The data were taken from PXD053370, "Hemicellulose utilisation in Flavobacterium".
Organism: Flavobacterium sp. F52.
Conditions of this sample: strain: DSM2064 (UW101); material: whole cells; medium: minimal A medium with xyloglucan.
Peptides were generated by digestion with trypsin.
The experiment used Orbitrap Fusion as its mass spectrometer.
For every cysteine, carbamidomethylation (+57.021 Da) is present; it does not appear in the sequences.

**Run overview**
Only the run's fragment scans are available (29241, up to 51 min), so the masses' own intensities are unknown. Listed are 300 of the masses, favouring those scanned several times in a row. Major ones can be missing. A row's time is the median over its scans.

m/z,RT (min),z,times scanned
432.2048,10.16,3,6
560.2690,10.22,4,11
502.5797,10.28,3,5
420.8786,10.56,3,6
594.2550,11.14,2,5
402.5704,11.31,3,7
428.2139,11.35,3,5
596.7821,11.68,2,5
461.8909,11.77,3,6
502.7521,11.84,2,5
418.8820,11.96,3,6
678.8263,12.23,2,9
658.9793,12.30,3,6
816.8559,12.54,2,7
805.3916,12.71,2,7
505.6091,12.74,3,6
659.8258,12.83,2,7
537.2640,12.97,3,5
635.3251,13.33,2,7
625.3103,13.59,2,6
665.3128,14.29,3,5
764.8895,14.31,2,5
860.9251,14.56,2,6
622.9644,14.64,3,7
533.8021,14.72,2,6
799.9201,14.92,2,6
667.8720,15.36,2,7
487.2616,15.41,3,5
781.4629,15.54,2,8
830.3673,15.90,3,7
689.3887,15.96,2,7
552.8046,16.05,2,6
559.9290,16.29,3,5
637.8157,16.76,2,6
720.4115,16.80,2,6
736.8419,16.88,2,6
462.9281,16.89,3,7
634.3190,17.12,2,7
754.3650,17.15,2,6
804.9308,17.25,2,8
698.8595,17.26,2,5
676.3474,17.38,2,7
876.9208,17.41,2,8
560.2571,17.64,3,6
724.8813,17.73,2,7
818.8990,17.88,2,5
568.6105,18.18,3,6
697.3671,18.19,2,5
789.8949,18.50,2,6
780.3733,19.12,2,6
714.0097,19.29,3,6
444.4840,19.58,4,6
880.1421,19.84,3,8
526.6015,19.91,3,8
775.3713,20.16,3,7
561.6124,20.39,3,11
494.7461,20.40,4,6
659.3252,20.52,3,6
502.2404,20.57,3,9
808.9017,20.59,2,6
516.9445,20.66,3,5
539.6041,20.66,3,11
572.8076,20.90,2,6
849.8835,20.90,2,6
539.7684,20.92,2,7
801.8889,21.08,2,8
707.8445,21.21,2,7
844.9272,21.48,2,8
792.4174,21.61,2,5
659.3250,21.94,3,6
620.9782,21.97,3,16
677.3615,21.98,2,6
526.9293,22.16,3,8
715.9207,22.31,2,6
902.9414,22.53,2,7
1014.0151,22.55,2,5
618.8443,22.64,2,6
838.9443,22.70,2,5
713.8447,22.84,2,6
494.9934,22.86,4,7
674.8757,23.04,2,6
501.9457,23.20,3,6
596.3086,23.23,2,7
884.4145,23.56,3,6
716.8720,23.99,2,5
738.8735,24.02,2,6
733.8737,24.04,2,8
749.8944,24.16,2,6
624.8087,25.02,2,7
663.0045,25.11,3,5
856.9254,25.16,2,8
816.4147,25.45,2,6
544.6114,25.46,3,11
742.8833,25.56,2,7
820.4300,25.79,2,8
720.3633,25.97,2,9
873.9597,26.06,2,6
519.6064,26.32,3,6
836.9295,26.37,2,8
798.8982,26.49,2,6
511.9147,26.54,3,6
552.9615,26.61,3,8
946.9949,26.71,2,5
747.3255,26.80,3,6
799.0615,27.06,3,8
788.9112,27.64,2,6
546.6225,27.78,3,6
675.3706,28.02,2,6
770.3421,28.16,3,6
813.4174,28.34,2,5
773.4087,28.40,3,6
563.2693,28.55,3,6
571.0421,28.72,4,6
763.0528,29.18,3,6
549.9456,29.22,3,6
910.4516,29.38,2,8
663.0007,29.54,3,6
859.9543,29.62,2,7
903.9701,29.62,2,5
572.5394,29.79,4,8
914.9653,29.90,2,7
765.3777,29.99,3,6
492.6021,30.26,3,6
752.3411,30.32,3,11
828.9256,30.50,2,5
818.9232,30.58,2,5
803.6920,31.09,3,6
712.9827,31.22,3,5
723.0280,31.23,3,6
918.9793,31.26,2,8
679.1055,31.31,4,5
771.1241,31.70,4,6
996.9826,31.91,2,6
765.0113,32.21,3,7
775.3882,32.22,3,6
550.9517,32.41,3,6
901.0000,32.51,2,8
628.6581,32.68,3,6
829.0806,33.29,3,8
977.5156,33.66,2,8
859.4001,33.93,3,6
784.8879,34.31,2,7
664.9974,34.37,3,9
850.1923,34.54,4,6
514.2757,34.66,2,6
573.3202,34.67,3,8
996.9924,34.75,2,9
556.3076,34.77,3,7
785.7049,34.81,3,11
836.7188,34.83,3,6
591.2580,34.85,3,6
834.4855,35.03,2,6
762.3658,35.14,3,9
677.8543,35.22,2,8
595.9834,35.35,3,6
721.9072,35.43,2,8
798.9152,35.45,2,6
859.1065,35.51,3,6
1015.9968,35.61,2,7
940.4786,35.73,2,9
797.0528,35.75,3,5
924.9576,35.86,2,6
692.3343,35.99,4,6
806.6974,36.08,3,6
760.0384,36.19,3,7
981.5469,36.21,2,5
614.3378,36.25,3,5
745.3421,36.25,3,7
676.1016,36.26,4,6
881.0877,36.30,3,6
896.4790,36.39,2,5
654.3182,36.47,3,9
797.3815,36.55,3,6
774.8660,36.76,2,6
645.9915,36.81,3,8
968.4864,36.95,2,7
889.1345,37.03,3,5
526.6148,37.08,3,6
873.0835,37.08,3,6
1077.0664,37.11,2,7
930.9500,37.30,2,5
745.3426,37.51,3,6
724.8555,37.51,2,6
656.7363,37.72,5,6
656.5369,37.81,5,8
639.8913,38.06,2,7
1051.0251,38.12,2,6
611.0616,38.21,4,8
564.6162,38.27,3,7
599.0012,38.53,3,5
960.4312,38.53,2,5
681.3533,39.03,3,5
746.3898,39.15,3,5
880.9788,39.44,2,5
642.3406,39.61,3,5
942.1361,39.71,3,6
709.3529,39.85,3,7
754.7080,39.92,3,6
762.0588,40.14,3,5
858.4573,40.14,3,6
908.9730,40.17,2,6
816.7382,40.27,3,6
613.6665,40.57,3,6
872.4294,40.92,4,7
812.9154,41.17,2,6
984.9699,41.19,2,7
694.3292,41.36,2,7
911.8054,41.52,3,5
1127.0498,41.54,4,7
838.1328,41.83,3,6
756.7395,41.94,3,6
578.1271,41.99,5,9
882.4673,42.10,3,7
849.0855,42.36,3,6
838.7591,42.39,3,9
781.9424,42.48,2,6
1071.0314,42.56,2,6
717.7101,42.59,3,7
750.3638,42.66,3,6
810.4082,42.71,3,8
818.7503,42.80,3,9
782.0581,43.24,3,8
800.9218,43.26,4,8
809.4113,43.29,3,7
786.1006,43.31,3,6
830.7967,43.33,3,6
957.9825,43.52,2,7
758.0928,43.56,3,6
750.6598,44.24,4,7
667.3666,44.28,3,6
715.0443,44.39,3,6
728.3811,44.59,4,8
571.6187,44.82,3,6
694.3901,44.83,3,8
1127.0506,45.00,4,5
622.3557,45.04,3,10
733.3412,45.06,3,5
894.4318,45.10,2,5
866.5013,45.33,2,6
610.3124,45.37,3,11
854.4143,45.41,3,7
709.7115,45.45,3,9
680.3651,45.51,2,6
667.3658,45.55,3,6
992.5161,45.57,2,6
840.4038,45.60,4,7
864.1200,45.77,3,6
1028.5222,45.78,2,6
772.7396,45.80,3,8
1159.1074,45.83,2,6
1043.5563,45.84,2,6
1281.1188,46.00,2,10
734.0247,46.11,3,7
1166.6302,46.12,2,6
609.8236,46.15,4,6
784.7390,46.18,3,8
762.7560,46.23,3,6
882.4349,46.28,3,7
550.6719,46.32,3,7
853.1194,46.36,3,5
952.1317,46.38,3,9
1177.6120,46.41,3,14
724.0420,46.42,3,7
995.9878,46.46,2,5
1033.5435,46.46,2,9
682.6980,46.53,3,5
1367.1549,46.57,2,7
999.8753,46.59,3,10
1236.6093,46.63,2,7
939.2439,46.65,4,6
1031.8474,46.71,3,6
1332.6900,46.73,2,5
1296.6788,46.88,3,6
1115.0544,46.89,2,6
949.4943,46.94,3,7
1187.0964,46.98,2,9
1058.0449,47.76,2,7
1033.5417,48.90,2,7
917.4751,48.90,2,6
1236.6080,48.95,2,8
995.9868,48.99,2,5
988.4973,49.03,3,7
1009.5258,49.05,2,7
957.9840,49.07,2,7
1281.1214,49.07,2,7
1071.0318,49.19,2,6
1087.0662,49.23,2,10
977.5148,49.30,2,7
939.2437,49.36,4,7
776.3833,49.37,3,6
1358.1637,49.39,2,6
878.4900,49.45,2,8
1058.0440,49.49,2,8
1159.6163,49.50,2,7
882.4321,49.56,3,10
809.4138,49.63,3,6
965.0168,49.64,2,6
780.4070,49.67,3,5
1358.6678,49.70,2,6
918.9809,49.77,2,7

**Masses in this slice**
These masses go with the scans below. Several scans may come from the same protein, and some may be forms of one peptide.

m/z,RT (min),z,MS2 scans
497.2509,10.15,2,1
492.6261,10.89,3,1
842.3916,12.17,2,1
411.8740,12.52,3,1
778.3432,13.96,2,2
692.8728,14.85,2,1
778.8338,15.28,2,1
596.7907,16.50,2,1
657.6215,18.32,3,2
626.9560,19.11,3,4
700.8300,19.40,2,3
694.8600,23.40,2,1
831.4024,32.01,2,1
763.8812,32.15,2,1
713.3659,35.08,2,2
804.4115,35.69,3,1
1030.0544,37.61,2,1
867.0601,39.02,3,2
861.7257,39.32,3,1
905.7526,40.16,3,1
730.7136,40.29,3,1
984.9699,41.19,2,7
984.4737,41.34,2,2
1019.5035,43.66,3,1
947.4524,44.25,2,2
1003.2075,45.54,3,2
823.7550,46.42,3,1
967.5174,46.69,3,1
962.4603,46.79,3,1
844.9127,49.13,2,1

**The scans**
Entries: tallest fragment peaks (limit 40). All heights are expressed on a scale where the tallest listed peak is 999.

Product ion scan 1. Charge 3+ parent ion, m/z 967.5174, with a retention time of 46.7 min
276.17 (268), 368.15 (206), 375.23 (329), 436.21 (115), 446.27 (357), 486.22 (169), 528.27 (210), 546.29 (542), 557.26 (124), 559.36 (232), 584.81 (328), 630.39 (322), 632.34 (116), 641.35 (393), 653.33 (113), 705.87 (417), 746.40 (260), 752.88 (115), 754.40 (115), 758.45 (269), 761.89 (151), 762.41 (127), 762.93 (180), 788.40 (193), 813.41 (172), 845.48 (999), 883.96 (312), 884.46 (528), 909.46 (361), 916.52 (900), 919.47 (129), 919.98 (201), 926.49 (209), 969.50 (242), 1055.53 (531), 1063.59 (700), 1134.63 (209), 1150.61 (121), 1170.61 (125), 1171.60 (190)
Peak annotations:
* 276.17 = y2
* 375.23 = y3
* 446.27 = y4
* 486.22 = internal ELNE
* 559.36 = y5
* 630.39 = y6
* 632.34 = y12²⁺
* 758.45 = y7
* 813.41 = b8
* 845.48 = y8
* 909.46 = b9-NH3
* 916.52 = y9
* 926.49 = b9
* 1055.53 = b10
* 1063.59 = y10
* 1134.63 = y11
* 1150.61 = b11-H2O
Best candidate: QAGLTLNDIELIELNEAFASQALAVTR (confident)

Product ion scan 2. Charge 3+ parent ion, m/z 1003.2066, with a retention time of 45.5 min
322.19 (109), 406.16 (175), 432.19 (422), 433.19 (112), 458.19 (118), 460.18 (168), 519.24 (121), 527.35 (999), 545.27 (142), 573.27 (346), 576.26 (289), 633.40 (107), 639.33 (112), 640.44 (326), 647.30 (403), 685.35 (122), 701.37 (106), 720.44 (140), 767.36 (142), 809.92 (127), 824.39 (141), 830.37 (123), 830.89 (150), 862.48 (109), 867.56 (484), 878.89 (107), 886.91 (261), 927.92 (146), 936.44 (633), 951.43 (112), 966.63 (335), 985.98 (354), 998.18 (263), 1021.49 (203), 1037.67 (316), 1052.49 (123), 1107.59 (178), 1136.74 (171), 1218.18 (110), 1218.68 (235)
Peak annotations:
* 432.19 = a4
* 460.18 = b4
* 527.35 = y5
* 545.27 = a5
* 573.27 = b5
* 640.44 = y6
* 867.56 = y8
* 886.91 = b16²⁺
* 927.92 = b17-NH3²⁺
* 936.44 = b17²⁺
* 966.63 = y9
* 985.98 = b18²⁺
* 1021.49 = b19²⁺
* 1037.67 = y10
* 1136.74 = y11
* 1218.18 = y23²⁺
* 1218.68 = y23²⁺ M+1
Best candidate: ASDWLSQEENADKIANVVAVNIIPGILK (probable)

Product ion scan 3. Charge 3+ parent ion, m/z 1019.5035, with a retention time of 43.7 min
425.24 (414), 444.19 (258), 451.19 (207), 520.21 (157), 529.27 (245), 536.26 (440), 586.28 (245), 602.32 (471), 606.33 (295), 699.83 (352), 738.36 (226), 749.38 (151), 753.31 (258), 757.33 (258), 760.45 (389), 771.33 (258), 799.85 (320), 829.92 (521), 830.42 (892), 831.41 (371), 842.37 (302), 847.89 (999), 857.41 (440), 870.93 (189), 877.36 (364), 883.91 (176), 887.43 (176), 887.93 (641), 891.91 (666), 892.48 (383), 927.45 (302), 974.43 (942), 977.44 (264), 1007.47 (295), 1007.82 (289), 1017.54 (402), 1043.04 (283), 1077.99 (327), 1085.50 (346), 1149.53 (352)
Peak annotations:
* 425.24 = internal PVLD
* 451.19 = b4
* 536.26 = b9²⁺
* 602.32 = y10²⁺
* 699.83 = b12²⁺
* 760.45 = y7
* 829.92 = y15²⁺
* 830.42 = y15²⁺ M+1
* 847.89 = b15-NH3²⁺
* 887.43 = y16²⁺
* 891.91 = b16²⁺
* 927.45 = b17²⁺
* 974.43 = b8
* 1017.54 = y9
Best candidate: TPDHNYFVPVLDPSEAAWEQSLQTLAK (possible) / TPDHNYFVPVIDPSEAAWEQSLQTLAK (possible)
The I/L forms fit the peaks equally well.

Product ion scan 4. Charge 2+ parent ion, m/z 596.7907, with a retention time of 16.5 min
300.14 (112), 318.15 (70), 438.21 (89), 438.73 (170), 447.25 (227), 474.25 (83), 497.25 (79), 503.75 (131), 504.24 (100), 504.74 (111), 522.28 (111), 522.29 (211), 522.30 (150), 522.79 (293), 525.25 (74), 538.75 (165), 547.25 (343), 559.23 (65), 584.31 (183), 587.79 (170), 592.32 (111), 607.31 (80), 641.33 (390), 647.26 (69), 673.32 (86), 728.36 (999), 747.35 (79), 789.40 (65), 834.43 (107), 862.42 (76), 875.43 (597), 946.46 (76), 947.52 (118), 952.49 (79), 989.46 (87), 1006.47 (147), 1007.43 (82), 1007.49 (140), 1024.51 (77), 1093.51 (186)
Peak annotations:
* 300.14 = b3-H2O
* 318.15 = b3
* 438.21 = y9²⁺
* 447.25 = y5
* 503.75 = y10²⁺
* 538.75 = y11-NH3²⁺
* 547.25 = y11²⁺
* 584.31 = y6
* 587.79 = p-H2O²⁺
* 641.33 = y7
* 728.36 = y8
* 875.43 = y9
* 989.46 = b10
* 1006.47 = y10
* 1093.51 = y11
Best candidate: VSMFSGHSGVGK (confident)

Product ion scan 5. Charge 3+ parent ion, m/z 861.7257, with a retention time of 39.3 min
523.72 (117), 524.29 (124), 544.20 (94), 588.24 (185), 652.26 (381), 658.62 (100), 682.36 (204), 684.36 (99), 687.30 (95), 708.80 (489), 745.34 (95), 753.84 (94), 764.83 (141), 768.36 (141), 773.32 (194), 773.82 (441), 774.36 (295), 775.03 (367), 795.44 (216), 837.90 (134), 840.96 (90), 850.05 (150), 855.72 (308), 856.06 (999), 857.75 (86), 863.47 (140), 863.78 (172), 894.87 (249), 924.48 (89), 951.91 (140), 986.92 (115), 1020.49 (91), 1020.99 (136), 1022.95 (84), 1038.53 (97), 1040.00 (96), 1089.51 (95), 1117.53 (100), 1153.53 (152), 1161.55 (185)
Peak annotations:
* 523.72 = b9²⁺
* 524.29 = y4
* 544.20 = b5
* 588.24 = b10²⁺
* 652.26 = b11²⁺
* 682.36 = y6
* 708.80 = b12²⁺
* 764.83 = b13-NH3²⁺
* 773.32 = b13²⁺
* 774.36 = y20³⁺
* 795.44 = y7
* 837.90 = y14²⁺
* 855.72 = p-H2O³⁺
* 856.06 = p-NH3³⁺
* 894.87 = b15²⁺
* 924.48 = y8
* 986.92 = b17²⁺
* 1020.49 = y17²⁺
* 1020.99 = y17²⁺ M+1
* 1038.53 = y9
* 1117.53 = y19²⁺
* 1153.53 = b20²⁺
Best candidate: MMSGHTTYHEQLENELASFVMK (confident)

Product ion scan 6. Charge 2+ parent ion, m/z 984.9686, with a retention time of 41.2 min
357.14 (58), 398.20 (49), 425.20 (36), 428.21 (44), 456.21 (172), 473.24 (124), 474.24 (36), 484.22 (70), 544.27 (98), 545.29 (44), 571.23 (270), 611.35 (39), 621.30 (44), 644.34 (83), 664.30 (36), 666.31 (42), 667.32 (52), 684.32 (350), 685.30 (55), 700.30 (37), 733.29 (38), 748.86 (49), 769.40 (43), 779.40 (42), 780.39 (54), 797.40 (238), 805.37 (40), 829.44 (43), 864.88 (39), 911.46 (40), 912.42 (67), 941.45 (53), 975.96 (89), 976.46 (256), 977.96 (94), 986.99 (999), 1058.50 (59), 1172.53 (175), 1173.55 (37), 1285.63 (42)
Peak annotations:
* 357.14 = b4
* 456.21 = b5
* 473.24 = y3
* 544.27 = y4
* 571.23 = b6
* 666.31 = b7-H2O
* 684.32 = b7
* 748.86 = y12-NH3²⁺
* 779.40 = b8-H2O
* 797.40 = b8
* 829.44 = y6
* 911.46 = b9
* 941.45 = y16²⁺
* 975.96 = p-H2O²⁺
* 976.46 = p-NH3²⁺
* 1058.50 = y8
* 1172.53 = y9
* 1285.63 = y10
Best candidate: SPGDVDLLNNN(deam)WVAYYK (possible) / SPGDVDLLNN(deam)NWVAYYK (unlikely)
These differ only in where the modification sits.

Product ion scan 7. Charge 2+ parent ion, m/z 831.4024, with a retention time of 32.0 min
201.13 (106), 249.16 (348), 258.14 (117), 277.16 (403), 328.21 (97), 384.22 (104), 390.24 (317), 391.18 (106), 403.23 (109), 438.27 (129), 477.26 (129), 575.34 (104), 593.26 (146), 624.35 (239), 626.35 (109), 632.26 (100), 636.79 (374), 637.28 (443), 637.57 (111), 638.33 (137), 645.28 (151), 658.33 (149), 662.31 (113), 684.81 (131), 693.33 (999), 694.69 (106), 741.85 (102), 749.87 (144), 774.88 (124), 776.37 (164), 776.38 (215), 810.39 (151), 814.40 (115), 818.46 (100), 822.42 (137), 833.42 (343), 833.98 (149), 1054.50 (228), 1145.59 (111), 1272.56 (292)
Peak annotations:
* 249.16 = a2
* 277.16 = b2
* 390.24 = b3
* 438.27 = y3
* 477.26 = b4
* 593.26 = y9²⁺
* 624.35 = y4
* 636.79 = y10²⁺
* 637.28 = y10²⁺ M+1
* 684.81 = y11-NH3²⁺
* 693.33 = y11²⁺
* 749.87 = y12²⁺
* 1054.50 = y8
* 1272.56 = y10
Best candidate: YLISMNSNDWYKK (confident)

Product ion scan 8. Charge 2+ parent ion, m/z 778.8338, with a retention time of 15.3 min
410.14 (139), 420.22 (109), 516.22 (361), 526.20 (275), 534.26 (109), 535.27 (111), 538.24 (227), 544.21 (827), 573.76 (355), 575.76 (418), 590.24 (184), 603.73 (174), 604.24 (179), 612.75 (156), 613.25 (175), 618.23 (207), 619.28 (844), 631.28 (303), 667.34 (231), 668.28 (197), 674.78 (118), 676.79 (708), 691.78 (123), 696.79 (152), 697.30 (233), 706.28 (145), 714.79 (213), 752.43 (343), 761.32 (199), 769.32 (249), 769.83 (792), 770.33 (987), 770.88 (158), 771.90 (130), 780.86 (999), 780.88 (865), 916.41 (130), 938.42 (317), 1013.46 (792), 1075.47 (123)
Peak annotations:
* 420.22 = y3
* 516.22 = a5
* 526.20 = b5-H2O
* 534.26 = y5
* 544.21 = b5
* 575.76 = y10²⁺
* 603.73 = b12-H2O²⁺
* 604.24 = b12-H2O²⁺ M+1
* 619.28 = y11²⁺
* 668.28 = y12-NH3²⁺
* 676.79 = y12²⁺
* 769.83 = p-H2O²⁺
* 770.33 = p-NH3²⁺
* 916.41 = y8
* 1013.46 = y9
Best candidate: GFN(deam)SHPMNHGGSWK (confident)

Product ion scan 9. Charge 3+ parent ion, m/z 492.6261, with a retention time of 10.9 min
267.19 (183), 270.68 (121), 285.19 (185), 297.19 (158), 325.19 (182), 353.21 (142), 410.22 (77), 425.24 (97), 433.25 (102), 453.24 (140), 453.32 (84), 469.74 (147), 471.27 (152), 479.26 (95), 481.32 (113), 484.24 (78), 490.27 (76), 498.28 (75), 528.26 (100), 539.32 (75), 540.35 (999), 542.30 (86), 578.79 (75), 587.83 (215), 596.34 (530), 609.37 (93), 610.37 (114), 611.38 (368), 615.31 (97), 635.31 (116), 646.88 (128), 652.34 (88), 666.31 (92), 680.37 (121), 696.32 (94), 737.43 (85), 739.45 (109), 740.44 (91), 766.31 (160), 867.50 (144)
Peak annotations:
* 267.19 = b3-H2O
* 270.68 = y5²⁺
* 285.19 = b3
* 297.19 = internal PAK
* 325.19 = internal PVQ
* 433.25 = b8²⁺
* 453.24 = internal PVQQ
* 481.32 = b5
* 498.28 = y9²⁺
* 540.35 = y5
* 587.83 = y11-NH3²⁺
* 596.34 = y11²⁺
* 609.37 = b6
* 611.38 = y6
* 652.34 = internal PVQQQA
* 737.43 = b7
* 739.45 = y7
* 867.50 = y8
Best candidate: GKVPVQQQAPAKPK (probable)

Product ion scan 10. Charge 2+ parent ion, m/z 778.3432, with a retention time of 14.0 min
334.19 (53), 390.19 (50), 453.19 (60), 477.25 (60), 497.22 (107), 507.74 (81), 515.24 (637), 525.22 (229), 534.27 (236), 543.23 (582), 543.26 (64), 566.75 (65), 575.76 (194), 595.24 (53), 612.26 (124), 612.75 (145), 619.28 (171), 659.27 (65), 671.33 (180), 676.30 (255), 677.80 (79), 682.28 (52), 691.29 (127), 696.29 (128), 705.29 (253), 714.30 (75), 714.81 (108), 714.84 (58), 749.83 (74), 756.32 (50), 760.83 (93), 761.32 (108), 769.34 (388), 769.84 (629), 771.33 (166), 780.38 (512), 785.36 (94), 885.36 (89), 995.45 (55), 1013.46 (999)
Relative to scan 8, this peptide measures about 0.98 Da lighter. Recurring here: that scan's y5, y9, y10²⁺ and y11²⁺. Shifted by that mass, divided by the ion's charge: that scan's b5 to 543.23, y12²⁺ to 676.30.
Peak annotations:
* 477.25 = y4
* 515.24 = a5
* 525.22 = b5-H2O
* 534.27 = y5
* 543.23 = b5
* 566.75 = y10-H2O²⁺
* 575.76 = y10²⁺
* 612.26 = b12²⁺
* 619.28 = y11²⁺
* 671.33 = y6
* 676.30 = y12²⁺
* 696.29 = b13-H2O²⁺
* 705.29 = b13²⁺
* 749.83 = y13²⁺
* 769.34 = p-H2O²⁺
* 769.84 = p-NH3²⁺
* 771.33 = b7
* 785.36 = y7
* 885.36 = b8
* 995.45 = y9-H2O
* 1013.46 = y9
Best candidate: GFNSHPMNHGGSWK (confident)

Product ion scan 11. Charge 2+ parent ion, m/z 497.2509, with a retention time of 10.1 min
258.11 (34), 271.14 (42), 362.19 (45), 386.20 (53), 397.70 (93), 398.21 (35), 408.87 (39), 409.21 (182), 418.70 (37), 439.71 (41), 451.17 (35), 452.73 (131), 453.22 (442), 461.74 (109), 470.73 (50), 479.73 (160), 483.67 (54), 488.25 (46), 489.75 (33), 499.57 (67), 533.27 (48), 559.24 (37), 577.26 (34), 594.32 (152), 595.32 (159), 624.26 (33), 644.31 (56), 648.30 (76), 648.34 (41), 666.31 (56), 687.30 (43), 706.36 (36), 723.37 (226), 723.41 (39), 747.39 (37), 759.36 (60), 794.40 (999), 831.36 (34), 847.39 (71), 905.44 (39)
Peak annotations:
* 271.14 = b3
* 362.19 = y6²⁺
* 386.20 = internal AEGK
* 397.70 = y7²⁺
* 409.21 = y3
* 452.73 = y8-H2O²⁺
* 453.22 = y8-NH3²⁺
* 461.74 = y8²⁺
* 488.25 = p-H2O²⁺
* 594.32 = y5
* 723.37 = y6
* 794.40 = y7
* 847.39 = b8
* 905.44 = y8-NH3
Best candidate: AQAEGKFDK (confident)

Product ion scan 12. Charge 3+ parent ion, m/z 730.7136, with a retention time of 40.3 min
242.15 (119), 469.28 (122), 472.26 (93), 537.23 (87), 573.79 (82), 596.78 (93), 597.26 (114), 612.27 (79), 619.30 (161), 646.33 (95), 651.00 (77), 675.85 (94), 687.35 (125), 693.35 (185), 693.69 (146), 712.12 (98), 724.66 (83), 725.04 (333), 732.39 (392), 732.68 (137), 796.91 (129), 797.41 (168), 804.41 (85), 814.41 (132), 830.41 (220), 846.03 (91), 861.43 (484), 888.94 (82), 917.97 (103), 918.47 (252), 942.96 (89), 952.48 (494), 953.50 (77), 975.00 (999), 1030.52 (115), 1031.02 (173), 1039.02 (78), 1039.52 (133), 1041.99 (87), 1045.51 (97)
Peak annotations:
* 242.15 = b2
* 469.28 = b4
* 619.30 = y11²⁺
* 675.85 = y12²⁺
* 725.04 = p-NH3³⁺
* 732.39 = y13²⁺
* 796.91 = y14²⁺
* 797.41 = y14²⁺ M+1
* 861.43 = y15²⁺
* 917.97 = y16²⁺
* 952.48 = y8
* 975.00 = y17²⁺
* 1030.52 = y18-NH3²⁺
* 1031.02 = y18-NH3²⁺ M+1
* 1039.02 = y18²⁺
* 1039.52 = y18²⁺ M+1
Best candidate: IQNIEELLN(deam)GIKDFTEGQK (probable)

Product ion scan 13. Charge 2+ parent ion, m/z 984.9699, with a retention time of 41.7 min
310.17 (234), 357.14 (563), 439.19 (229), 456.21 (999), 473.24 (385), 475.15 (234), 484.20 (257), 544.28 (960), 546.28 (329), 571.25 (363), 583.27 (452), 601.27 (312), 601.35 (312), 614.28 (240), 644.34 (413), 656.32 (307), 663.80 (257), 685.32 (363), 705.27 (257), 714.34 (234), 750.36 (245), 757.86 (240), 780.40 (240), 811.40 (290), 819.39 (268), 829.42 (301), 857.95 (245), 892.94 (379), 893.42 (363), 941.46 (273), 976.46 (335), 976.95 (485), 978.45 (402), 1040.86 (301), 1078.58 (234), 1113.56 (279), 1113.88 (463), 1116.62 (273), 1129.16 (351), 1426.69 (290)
Peak annotations:
* 310.17 = y2
* 357.14 = b4
* 456.21 = b5
* 473.24 = y3
* 484.20 = internal PGDVD
* 544.28 = y4
* 829.42 = y6
* 892.94 = y15²⁺
* 941.46 = y16²⁺
* 976.46 = p-NH3²⁺
Best candidate: SPGDVDLLN(deam)NNWVAYYK (unlikely) / SPGDVDLLNNN(deam)WVAYYK (unlikely) / SPGDVDLLNN(deam)NWVAYYK (unlikely)
These differ only in where the modification sits.

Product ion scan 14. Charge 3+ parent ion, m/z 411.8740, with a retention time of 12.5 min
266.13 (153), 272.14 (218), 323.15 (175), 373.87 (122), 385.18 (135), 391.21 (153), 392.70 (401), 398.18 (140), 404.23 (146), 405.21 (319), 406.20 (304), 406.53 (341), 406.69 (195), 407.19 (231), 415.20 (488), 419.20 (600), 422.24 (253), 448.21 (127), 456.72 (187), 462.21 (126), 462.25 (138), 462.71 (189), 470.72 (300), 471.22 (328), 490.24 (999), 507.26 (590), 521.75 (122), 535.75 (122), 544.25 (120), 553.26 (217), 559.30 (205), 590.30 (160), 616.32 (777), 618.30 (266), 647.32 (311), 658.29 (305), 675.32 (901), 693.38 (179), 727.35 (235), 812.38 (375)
Peak annotations:
* 266.13 = internal HQ
* 272.14 = b2
* 323.15 = internal QGH
* 391.21 = a3
* 404.23 = y3-H2O
* 405.21 = y3-NH3
* 406.20 = p-NH3³⁺
* 406.53 = p-NH3³⁺ M+1
* 406.69 = b7²⁺
* 419.20 = b3
* 422.24 = y3
* 462.21 = b8-NH3²⁺
* 462.25 = a4
* 470.72 = b8²⁺
* 471.22 = b8²⁺ M+1
* 490.24 = b4
* 544.25 = b9²⁺
* 559.30 = y4
* 590.30 = a5
* 616.32 = y5
* 618.30 = b5
* 647.32 = a6
* 658.29 = b6-NH3
* 675.32 = b6
* 727.35 = y6-NH3
* 812.38 = b7
Best candidate: DRFAQGHQFK (confident)

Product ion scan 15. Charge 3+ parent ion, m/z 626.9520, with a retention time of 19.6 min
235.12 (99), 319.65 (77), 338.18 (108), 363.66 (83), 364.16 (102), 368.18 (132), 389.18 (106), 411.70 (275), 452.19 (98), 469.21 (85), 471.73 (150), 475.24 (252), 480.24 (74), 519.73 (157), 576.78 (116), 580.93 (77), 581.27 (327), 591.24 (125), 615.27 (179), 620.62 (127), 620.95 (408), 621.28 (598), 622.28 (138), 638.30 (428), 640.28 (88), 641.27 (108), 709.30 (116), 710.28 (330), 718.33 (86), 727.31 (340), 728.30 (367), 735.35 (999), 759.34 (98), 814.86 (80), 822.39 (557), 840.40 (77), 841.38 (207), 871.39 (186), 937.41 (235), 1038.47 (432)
Peak annotations:
* 235.12 = b2
* 319.65 = y4²⁺
* 338.18 = y2
* 364.16 = b6²⁺
* 368.18 = y5²⁺
* 389.18 = internal PQY
* 411.70 = y6²⁺
* 469.21 = y7²⁺
* 475.24 = y3
* 519.73 = y8²⁺
* 580.93 = y14³⁺
* 581.27 = y14³⁺ M+1
* 620.62 = p-H2O³⁺
* 620.95 = p-NH3³⁺
* 621.28 = y4-NH3
* 622.28 = b5-H2O
* 638.30 = y4
* 640.28 = b5
* 709.30 = b6-H2O
* 710.28 = b6-NH3
* 718.33 = y5-NH3
* 727.31 = b6
* 735.35 = y5
* 822.39 = y6
* 840.40 = b7
* 937.41 = y7
* 1038.47 = y8
Best candidate: HPQYNSITDSPYHYR picked at isotope +1 (probable)

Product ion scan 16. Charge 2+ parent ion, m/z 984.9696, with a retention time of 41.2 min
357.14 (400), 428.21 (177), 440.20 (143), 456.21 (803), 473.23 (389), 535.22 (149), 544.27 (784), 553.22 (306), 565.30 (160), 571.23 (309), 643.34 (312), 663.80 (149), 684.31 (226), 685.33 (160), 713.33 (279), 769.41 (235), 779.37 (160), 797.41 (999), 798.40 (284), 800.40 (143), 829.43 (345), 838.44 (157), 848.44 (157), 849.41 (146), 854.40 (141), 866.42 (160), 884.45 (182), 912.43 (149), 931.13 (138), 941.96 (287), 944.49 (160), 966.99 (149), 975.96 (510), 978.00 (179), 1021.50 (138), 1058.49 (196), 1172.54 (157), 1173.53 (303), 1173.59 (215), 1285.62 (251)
Peak annotations:
* 357.14 = b4
* 428.21 = a5
* 456.21 = b5
* 473.23 = y3
* 544.27 = y4
* 553.22 = b6-H2O
* 571.23 = b6
* 643.34 = y5
* 684.31 = b7
* 769.41 = a8
* 797.41 = b8
* 798.40 = y13-NH3²⁺
* 829.43 = y6
* 975.96 = p-H2O²⁺
* 1058.49 = y8
* 1172.54 = y9
* 1285.62 = y10
Best candidate: SPGDVDLLNNN(deam)WVAYYK (possible) / SPGDVDLLNN(deam)NWVAYYK (possible) / SPGDVDLLN(deam)NNWVAYYK (unlikely)
These differ only in where the modification sits.

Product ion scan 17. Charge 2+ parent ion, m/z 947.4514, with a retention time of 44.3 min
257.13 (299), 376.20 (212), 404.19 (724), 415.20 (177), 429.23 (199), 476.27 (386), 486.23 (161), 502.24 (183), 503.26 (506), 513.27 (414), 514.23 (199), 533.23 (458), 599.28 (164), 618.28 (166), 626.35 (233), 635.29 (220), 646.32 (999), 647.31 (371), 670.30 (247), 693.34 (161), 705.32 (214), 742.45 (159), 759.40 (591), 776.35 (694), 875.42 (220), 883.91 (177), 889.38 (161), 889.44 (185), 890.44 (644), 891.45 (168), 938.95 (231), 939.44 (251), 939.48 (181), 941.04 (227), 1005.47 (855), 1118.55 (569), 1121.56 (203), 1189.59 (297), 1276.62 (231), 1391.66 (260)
Peak annotations:
* 257.13 = b3
* 376.20 = a4
* 404.19 = b4
* 486.23 = b5-NH3
* 503.26 = b5
* 533.23 = y4
* 618.28 = b6
* 646.32 = y5
* 705.32 = b7
* 759.40 = y6
* 776.35 = b8
* 889.44 = b9
* 890.44 = y7
* 938.95 = p-NH3²⁺
* 1005.47 = y8
* 1118.55 = y9
* 1189.59 = y10
* 1276.62 = y11
* 1391.66 = y12
Best candidate: GAQFVDSAIDMIIENDR (confident)

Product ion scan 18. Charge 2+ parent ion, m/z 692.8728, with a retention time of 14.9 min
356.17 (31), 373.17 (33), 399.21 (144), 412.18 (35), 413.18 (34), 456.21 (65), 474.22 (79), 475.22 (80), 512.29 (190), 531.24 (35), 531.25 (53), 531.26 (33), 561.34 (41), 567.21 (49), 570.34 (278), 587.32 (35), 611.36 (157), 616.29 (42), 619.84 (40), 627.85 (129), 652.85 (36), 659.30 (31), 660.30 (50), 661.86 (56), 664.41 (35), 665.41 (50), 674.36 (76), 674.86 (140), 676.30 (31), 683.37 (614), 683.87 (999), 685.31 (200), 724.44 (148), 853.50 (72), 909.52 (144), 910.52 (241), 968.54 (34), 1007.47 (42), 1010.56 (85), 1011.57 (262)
Peak annotations:
* 531.26 = b5
* 683.87 = p-H2O²⁺
* 1010.56 = y10
Best candidate: NLM(ox)VGVKSAANHK (unlikely)
Probable second peptide in the scan: EDKTGQLVLSHR, charge 2, m/z 691.87; its peaks: b3 373.17, y3 399.21, b4 474.22, y4 512.29, b5 531.24, y5 611.36, b6 659.30, y6 724.44, y8 909.52

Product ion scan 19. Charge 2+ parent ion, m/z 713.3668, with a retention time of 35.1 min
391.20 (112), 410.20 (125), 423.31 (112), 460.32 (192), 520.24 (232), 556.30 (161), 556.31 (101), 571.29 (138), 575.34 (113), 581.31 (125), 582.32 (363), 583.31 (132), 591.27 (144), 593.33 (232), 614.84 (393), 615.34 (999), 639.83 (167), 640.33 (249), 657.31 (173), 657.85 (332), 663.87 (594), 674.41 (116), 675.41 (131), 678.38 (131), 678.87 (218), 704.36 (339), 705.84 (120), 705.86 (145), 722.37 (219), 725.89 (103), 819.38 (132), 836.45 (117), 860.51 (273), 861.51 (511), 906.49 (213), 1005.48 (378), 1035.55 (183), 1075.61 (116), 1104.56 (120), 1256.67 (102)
Peak annotations:
* 391.20 = b3
* 520.24 = b4
* 582.32 = y10²⁺
* 591.27 = b5
* 593.33 = y5
* 639.83 = y11²⁺
* 704.36 = b6
* 722.37 = y6
* 906.49 = y8
* 1035.55 = y9
Best candidate: FDKEALELFADK (confident)

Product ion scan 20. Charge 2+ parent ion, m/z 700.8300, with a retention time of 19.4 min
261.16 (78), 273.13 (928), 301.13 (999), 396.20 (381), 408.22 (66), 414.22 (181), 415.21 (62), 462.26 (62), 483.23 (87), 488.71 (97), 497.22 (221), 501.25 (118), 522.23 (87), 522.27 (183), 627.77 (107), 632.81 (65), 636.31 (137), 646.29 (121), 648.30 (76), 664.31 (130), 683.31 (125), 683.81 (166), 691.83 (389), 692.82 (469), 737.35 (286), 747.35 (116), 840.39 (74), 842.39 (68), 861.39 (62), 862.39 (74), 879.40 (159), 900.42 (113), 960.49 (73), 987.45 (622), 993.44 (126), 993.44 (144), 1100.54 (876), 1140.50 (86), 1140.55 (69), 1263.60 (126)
Peak annotations:
* 261.16 = y2
* 273.13 = a2
* 301.13 = b2
* 396.20 = b3-H2O
* 408.22 = y3
* 414.22 = b3
* 483.23 = b4-H2O
* 488.71 = b8-NH3²⁺
* 497.22 = b8²⁺
* 501.25 = b4
* 522.27 = y4
* 627.77 = b10²⁺
* 636.31 = y5
* 646.29 = b5-H2O
* 664.31 = b5
* 691.83 = p-H2O²⁺
* 737.35 = y6
* 747.35 = b6-H2O
* 861.39 = b7-H2O
* 879.40 = b7
* 900.42 = y7
* 987.45 = y8
* 993.44 = b8
* 1100.54 = y9
* 1140.50 = b9
* 1263.60 = y10
Best candidate: HYLSYTNNFNK (confident)

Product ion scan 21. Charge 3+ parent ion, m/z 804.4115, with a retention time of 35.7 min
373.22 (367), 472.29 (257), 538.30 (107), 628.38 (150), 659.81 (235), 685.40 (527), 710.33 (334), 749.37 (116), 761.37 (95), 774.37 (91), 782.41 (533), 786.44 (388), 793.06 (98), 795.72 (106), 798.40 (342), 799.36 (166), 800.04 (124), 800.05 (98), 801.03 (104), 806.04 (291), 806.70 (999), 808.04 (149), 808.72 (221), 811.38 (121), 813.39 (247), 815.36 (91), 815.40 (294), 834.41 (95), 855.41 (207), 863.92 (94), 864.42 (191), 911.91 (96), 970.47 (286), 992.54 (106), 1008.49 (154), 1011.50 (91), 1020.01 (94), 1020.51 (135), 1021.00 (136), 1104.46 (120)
Peak annotations: none made
Best candidate: no confident match

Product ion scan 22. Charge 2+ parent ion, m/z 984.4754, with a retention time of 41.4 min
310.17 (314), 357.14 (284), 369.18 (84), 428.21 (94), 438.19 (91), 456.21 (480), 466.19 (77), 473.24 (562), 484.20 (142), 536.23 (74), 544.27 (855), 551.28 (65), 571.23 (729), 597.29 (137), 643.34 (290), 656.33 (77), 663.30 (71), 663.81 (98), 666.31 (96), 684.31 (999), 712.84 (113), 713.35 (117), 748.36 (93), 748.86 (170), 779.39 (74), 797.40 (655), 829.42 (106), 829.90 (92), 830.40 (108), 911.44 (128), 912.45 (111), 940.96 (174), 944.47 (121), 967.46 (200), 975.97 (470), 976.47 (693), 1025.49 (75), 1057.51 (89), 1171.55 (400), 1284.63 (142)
Peak annotations:
* 310.17 = y2
* 357.14 = b4
* 369.18 = internal PGDV
* 428.21 = a5
* 438.19 = b5-H2O
* 456.21 = b5
* 473.24 = y3
* 484.20 = internal PGDVD
* 544.27 = y4
* 571.23 = b6
* 597.29 = internal PGDVDL
* 643.34 = y5
* 656.33 = a7
* 666.31 = b7-H2O
* 684.31 = b7
* 748.36 = y12-NH3²⁺
* 779.39 = b8-H2O
* 797.40 = b8
* 829.42 = y6
* 911.44 = b9
* 940.96 = y16²⁺
* 975.97 = p-NH3²⁺
* 976.47 = p-NH3²⁺ M+1
* 1025.49 = b10
* 1057.51 = y8
* 1171.55 = y9
* 1284.63 = y10
Best candidate: SPGDVDLLNNNWVAYYK (confident)

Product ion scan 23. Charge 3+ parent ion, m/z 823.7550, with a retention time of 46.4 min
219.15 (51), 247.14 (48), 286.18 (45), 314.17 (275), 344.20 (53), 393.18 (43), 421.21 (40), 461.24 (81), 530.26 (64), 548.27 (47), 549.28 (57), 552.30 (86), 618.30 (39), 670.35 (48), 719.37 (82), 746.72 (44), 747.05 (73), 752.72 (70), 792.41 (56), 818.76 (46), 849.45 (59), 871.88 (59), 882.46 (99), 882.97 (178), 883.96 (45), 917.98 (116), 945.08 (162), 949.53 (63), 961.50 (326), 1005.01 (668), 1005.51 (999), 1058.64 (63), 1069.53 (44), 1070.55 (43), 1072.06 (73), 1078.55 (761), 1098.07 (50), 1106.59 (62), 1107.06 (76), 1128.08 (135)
Peak annotations:
* 247.14 = internal VF
* 286.18 = a3
* 314.17 = b3
* 393.18 = internal FSSA
* 421.21 = y3-H2O
* 461.24 = b4
* 530.26 = b5-H2O
* 548.27 = b5
* 552.30 = y4
* 719.37 = y11²⁺
* 882.46 = y14²⁺
* 917.98 = y15²⁺
* 961.50 = y16²⁺
* 1005.01 = y17²⁺
* 1005.51 = y17²⁺ M+1
* 1069.53 = y18-H2O²⁺
* 1078.55 = y18²⁺
* 1128.08 = y19²⁺
Best candidate: DVVFSSAVNIVEIWDKDLYEK (probable)

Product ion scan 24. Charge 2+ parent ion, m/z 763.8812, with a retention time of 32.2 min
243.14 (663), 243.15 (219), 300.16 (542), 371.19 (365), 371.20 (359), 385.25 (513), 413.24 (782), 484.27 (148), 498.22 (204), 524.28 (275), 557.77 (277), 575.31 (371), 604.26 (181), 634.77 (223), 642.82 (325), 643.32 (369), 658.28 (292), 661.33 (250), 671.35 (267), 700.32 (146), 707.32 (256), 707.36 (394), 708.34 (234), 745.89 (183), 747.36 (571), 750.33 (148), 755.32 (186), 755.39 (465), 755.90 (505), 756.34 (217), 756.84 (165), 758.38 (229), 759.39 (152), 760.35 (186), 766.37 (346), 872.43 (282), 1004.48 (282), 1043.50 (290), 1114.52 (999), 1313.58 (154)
Peak annotations:
* 243.14 = b2
* 300.16 = b3
* 371.19 = internal EGIA
* 385.25 = a4
* 413.24 = b4
* 484.27 = b5
* 524.28 = y4
* 557.77 = y10²⁺
* 642.82 = y12²⁺
* 643.32 = y12²⁺ M+1
* 758.38 = y6
* 872.43 = y7
* 1043.50 = y9
* 1114.52 = y10
Best candidate: IEGIAGNNFSSYVR (confident)

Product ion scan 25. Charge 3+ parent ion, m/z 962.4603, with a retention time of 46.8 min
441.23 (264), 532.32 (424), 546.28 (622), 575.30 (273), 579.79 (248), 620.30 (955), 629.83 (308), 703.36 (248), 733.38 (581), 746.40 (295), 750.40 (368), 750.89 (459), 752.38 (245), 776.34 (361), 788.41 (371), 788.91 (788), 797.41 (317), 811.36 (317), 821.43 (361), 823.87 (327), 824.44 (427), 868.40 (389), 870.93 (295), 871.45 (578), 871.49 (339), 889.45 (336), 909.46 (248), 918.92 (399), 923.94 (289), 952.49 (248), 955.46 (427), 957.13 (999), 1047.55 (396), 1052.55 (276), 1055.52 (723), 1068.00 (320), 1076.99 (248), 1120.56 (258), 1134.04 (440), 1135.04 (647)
Peak annotations:
* 620.30 = y5
* 629.83 = b11²⁺
* 733.38 = y6
* 750.40 = b13²⁺
* 750.89 = b13²⁺ M+1
* 889.45 = b15²⁺
* 1068.00 = b18-H2O²⁺
* 1076.99 = b18²⁺
Best candidate: FKRPDELAAETIQFMMDELPNFDK (possible)

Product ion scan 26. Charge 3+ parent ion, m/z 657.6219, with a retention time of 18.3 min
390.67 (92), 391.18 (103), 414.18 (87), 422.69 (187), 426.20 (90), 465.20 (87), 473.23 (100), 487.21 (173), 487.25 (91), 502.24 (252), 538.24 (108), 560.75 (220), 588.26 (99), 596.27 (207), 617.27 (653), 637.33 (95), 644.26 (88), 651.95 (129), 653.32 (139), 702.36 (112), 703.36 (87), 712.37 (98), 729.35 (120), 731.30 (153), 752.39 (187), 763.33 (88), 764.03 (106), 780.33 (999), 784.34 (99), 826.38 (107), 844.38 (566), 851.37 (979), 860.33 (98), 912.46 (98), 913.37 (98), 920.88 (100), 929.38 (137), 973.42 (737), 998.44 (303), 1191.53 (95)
Peak annotations:
* 390.67 = y6²⁺
* 414.18 = b7-NH3²⁺
* 422.69 = b7²⁺
* 487.21 = b8²⁺
* 502.24 = y4
* 560.75 = b9²⁺
* 596.27 = b10²⁺
* 617.27 = y5
* 651.95 = p-NH3³⁺
* 729.35 = b6
* 780.33 = y6
* 826.38 = b7-H2O
* 844.38 = b7
* 851.37 = y7
* 920.88 = y15-NH3²⁺
* 929.38 = y15²⁺
* 973.42 = b8
* 998.44 = y8
* 1191.53 = b10
Best candidate: ISREDQDEFAYN(deam)SHMK (confident)

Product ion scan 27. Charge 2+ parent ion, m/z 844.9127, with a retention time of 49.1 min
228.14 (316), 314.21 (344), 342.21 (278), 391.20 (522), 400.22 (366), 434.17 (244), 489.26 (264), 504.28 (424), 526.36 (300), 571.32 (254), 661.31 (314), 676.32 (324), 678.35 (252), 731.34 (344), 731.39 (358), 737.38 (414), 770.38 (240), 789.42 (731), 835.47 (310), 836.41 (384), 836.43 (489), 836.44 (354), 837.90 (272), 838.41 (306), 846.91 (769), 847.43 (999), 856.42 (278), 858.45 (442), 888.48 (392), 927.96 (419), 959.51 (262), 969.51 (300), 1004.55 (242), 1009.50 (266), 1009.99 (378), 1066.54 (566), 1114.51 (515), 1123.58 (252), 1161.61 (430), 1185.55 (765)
Peak annotations:
* 228.14 = b2
* 391.20 = b3
* 504.28 = b4
* 731.34 = y13²⁺
* 770.38 = y6
* 836.41 = p-NH3²⁺
* 1114.51 = y10
* 1185.55 = y11
Best candidate: NIYIAGDTALTYDMK (probable)
Probable second peptide in the scan: ILSLVTTAVIEGLSDR, charge 2, m/z 843.98; its peaks: b3 314.21, b5 526.36, y6 676.32, y8 888.48, y9 959.51, y11 1161.61

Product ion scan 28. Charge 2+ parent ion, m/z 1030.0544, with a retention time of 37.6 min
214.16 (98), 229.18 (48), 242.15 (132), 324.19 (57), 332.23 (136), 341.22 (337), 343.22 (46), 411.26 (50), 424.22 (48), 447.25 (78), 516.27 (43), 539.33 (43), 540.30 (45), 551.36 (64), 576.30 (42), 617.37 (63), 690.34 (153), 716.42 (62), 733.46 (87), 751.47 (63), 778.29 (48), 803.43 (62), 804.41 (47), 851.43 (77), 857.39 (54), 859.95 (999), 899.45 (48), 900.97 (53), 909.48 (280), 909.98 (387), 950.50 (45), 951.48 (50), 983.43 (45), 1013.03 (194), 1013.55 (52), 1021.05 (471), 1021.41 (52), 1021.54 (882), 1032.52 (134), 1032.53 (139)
Peak annotations:
* 214.16 = a2
* 242.15 = b2
* 324.19 = b3-NH3
* 332.23 = y3
* 341.22 = b3
* 447.25 = y4
* 540.30 = internal PITVE
* 551.36 = b5
* 576.30 = y5
* 690.34 = y6
* 733.46 = b7-H2O
* 751.47 = b7
* 803.43 = y7
* 851.43 = y15-NH3²⁺
* 859.95 = y15²⁺
* 900.97 = y16-NH3²⁺
* 909.48 = y16²⁺
* 909.98 = y16²⁺ M+1
* 950.50 = y8
* 1021.05 = p-H2O²⁺
* 1021.54 = p-NH3²⁺
Best candidate: QIVPITVEQTFINEN(deam)GKK (confident)

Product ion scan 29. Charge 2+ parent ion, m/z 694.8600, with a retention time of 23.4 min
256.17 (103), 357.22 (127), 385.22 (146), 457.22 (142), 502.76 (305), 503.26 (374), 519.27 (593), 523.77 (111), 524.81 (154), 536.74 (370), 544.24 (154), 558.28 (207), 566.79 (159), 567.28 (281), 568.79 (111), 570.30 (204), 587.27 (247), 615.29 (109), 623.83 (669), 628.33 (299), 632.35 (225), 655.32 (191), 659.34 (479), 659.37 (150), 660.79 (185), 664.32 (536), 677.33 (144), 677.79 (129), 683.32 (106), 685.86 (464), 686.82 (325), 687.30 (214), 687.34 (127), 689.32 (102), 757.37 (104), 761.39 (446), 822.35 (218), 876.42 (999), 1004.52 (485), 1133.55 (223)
Peak annotations:
* 256.17 = b3
* 502.76 = y8²⁺
* 503.26 = y8²⁺ M+1
* 519.27 = y4
* 558.28 = y9-H2O²⁺
* 567.28 = y9²⁺
* 623.83 = y10²⁺
* 628.33 = b6
* 632.35 = y5
* 659.34 = y11²⁺
* 685.86 = p-H2O²⁺
* 757.37 = b7
* 761.39 = y6
* 876.42 = y7
* 1004.52 = y8
* 1133.55 = y9
Best candidate: AALEKDEIAWSR (confident)

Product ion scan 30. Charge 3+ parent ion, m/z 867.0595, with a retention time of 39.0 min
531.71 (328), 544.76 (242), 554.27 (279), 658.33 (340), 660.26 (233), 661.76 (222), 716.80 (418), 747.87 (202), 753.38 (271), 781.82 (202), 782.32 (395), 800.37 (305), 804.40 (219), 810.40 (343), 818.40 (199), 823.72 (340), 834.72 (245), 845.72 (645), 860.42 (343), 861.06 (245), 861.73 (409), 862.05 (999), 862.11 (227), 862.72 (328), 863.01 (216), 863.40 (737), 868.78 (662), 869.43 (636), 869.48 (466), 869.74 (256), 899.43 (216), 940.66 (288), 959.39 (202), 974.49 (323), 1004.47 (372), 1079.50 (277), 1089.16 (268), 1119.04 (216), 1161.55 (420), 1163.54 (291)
Peak annotations:
* 531.71 = b9²⁺
* 660.26 = b11²⁺
* 716.80 = b12²⁺
* 845.72 = p-CH4SO³⁺
* 861.06 = p-H2O³⁺
* 959.39 = b16²⁺
Best candidate: M(ox)MSGHTTYHEQLENELASFVMK (possible) / MM(ox)SGHTTYHEQLENELASFVMK (unlikely)
These differ only in where the modification sits.

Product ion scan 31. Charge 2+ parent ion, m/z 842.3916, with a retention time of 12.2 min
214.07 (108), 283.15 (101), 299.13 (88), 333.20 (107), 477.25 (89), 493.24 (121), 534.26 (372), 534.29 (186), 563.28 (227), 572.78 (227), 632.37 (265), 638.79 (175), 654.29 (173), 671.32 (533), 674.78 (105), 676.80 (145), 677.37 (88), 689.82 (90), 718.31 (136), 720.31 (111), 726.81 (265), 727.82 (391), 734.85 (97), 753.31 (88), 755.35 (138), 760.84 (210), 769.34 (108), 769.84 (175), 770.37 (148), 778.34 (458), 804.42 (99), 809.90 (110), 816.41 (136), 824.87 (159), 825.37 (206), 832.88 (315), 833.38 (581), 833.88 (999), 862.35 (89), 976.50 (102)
Peak annotations:
* 534.26 = b5
* 654.29 = b6-NH3
* 671.32 = b6
* 769.34 = b14²⁺
* 769.84 = b14²⁺ M+1
* 778.34 = y14²⁺
* 833.38 = p-H2O²⁺
* 833.88 = p-NH3²⁺
Best candidate: KGFNSHPMNHGGSWK (probable)

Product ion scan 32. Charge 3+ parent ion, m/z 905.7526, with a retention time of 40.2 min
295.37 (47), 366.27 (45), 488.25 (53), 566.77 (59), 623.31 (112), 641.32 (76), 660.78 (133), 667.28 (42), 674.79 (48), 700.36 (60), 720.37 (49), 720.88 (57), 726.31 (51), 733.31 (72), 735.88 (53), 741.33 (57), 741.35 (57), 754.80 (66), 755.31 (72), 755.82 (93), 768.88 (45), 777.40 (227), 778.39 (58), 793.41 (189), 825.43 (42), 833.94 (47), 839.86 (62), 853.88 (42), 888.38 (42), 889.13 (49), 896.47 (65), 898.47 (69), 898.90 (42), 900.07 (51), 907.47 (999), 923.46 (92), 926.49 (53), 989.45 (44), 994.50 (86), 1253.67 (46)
Peak annotations:
* 488.25 = y9-H2O²⁺
* 623.31 = y5
* 660.78 = b12²⁺
* 726.31 = b13²⁺
* 754.80 = b14²⁺
* 793.41 = y7
* 888.38 = b17-H2O²⁺
* 900.07 = p-NH3³⁺
Best candidate: VAAAGHEDYYWGMGLTAEAVANQYK (possible)

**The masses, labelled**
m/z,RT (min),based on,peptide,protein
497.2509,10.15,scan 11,AQAEGKFDK,acetyl-CoA C-acyltransferase (A0ABY0LTS1)
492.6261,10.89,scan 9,GKVPVQQQAPAKPK,-
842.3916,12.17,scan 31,KGFNSHPMNHGGSWK,UPF0173 metal-dependent hydrolase SAMN02927916_1956 (A0ABY0LMW0)
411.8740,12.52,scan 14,DRFAQGHQFK,-
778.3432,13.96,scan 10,GFNSHPMNHGGSWK,UPF0173 metal-dependent hydrolase SAMN02927916_1956 (A0ABY0LMW0)
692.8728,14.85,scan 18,NLM(ox)VGVKSAANHK (only a guess),"Gliding motility protein SprA N-terminal domain-containing protein (A0AAC9CXW1), if the peptide is right"
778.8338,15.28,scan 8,GFN(deam)SHPMNHGGSWK,UPF0173 metal-dependent hydrolase SAMN02927916_1956 (A0ABY0LMW0)
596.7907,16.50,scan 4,VSMFSGHSGVGK,rsgA
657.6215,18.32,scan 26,ISREDQDEFAYN(deam)SHMK,acetyl-CoA C-acyltransferase (A0ABY0LTS1)
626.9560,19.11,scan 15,HPQYNSITDSPYHYR picked at isotope +1,-
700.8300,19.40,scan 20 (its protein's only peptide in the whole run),HYLSYTNNFNK,Superoxide dismutase (A0AAC9CY96) (rests on one peptide)
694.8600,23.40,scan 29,AALEKDEIAWSR,rsgA
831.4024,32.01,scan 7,YLISMNSNDWYKK,-
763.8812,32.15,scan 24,IEGIAGNNFSSYVR,-
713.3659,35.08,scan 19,FDKEALELFADK,-
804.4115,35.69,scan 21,no label,-
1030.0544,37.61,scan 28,QIVPITVEQTFINEN(deam)GKK,acetyl-CoA C-acyltransferase (A0ABY0LTS1)
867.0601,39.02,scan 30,M(ox)MSGHTTYHEQLENELASFVMK (only a guess),-
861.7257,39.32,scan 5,MMSGHTTYHEQLENELASFVMK,-
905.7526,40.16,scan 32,VAAAGHEDYYWGMGLTAEAVANQYK (uncertain),"acetyl-CoA C-acyltransferase (A0ABY0LTS1), if the peptide is right"
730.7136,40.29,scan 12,IQNIEELLN(deam)GIKDFTEGQK,-
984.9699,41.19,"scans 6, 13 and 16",SPGDVDLLNNN(deam)WVAYYK (site uncertain),-
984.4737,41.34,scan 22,SPGDVDLLNNNWVAYYK,-
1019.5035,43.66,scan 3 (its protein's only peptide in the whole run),TPDHNYFVPVLDPSEAAWEQSLQTLAK (I or L uncertain),DinB_2 domain containing protein (A0A444W4V9) (rests on one peptide)
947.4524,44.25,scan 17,GAQFVDSAIDMIIENDR,-
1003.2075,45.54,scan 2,ASDWLSQEENADKIANVVAVNIIPGILK,-
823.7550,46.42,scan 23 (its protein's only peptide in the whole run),DVVFSSAVNIVEIWDKDLYEK,mraZ (rests on one peptide)
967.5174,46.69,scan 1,QAGLTLNDIELIELNEAFASQALAVTR,acetyl-CoA C-acyltransferase (A0ABY0LTS1)
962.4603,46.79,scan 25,FKRPDELAAETIQFMMDELPNFDK (uncertain),"acetyl-CoA C-acyltransferase (A0ABY0LTS1), if the peptide is right"
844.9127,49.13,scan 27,NIYIAGDTALTYDMK,UPF0173 metal-dependent hydrolase SAMN02927916_1956 (A0ABY0LMW0)

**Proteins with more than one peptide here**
- Scans 1, 11, 26 and 28: 4 peptides of acetyl-CoA C-acyltransferase (SAMN02927916_2746, A0ABY0LTS1, Flavobacterium anhuiense). These scans cover residues 162-177, 181-207 and 303-329 of its 393 residues. Scans 25 and 32 may belong here too.
- Scans 4 and 29: 2 peptides of Small ribosomal subunit biogenesis GTPase RsgA (rsgA, A0A444W003, Flavobacterium anhuiense). These scans cover residues 178-189 and 282-293 of its 325 residues.
- Scans 8, 10, 27 and 31: 3 peptides of UPF0173 metal-dependent hydrolase SAMN02927916_1956 (SAMN02927916_1956, A0ABY0LMW0, Flavobacterium anhuiense). These scans cover residues 82-96 and 133-147 of its 225 residues.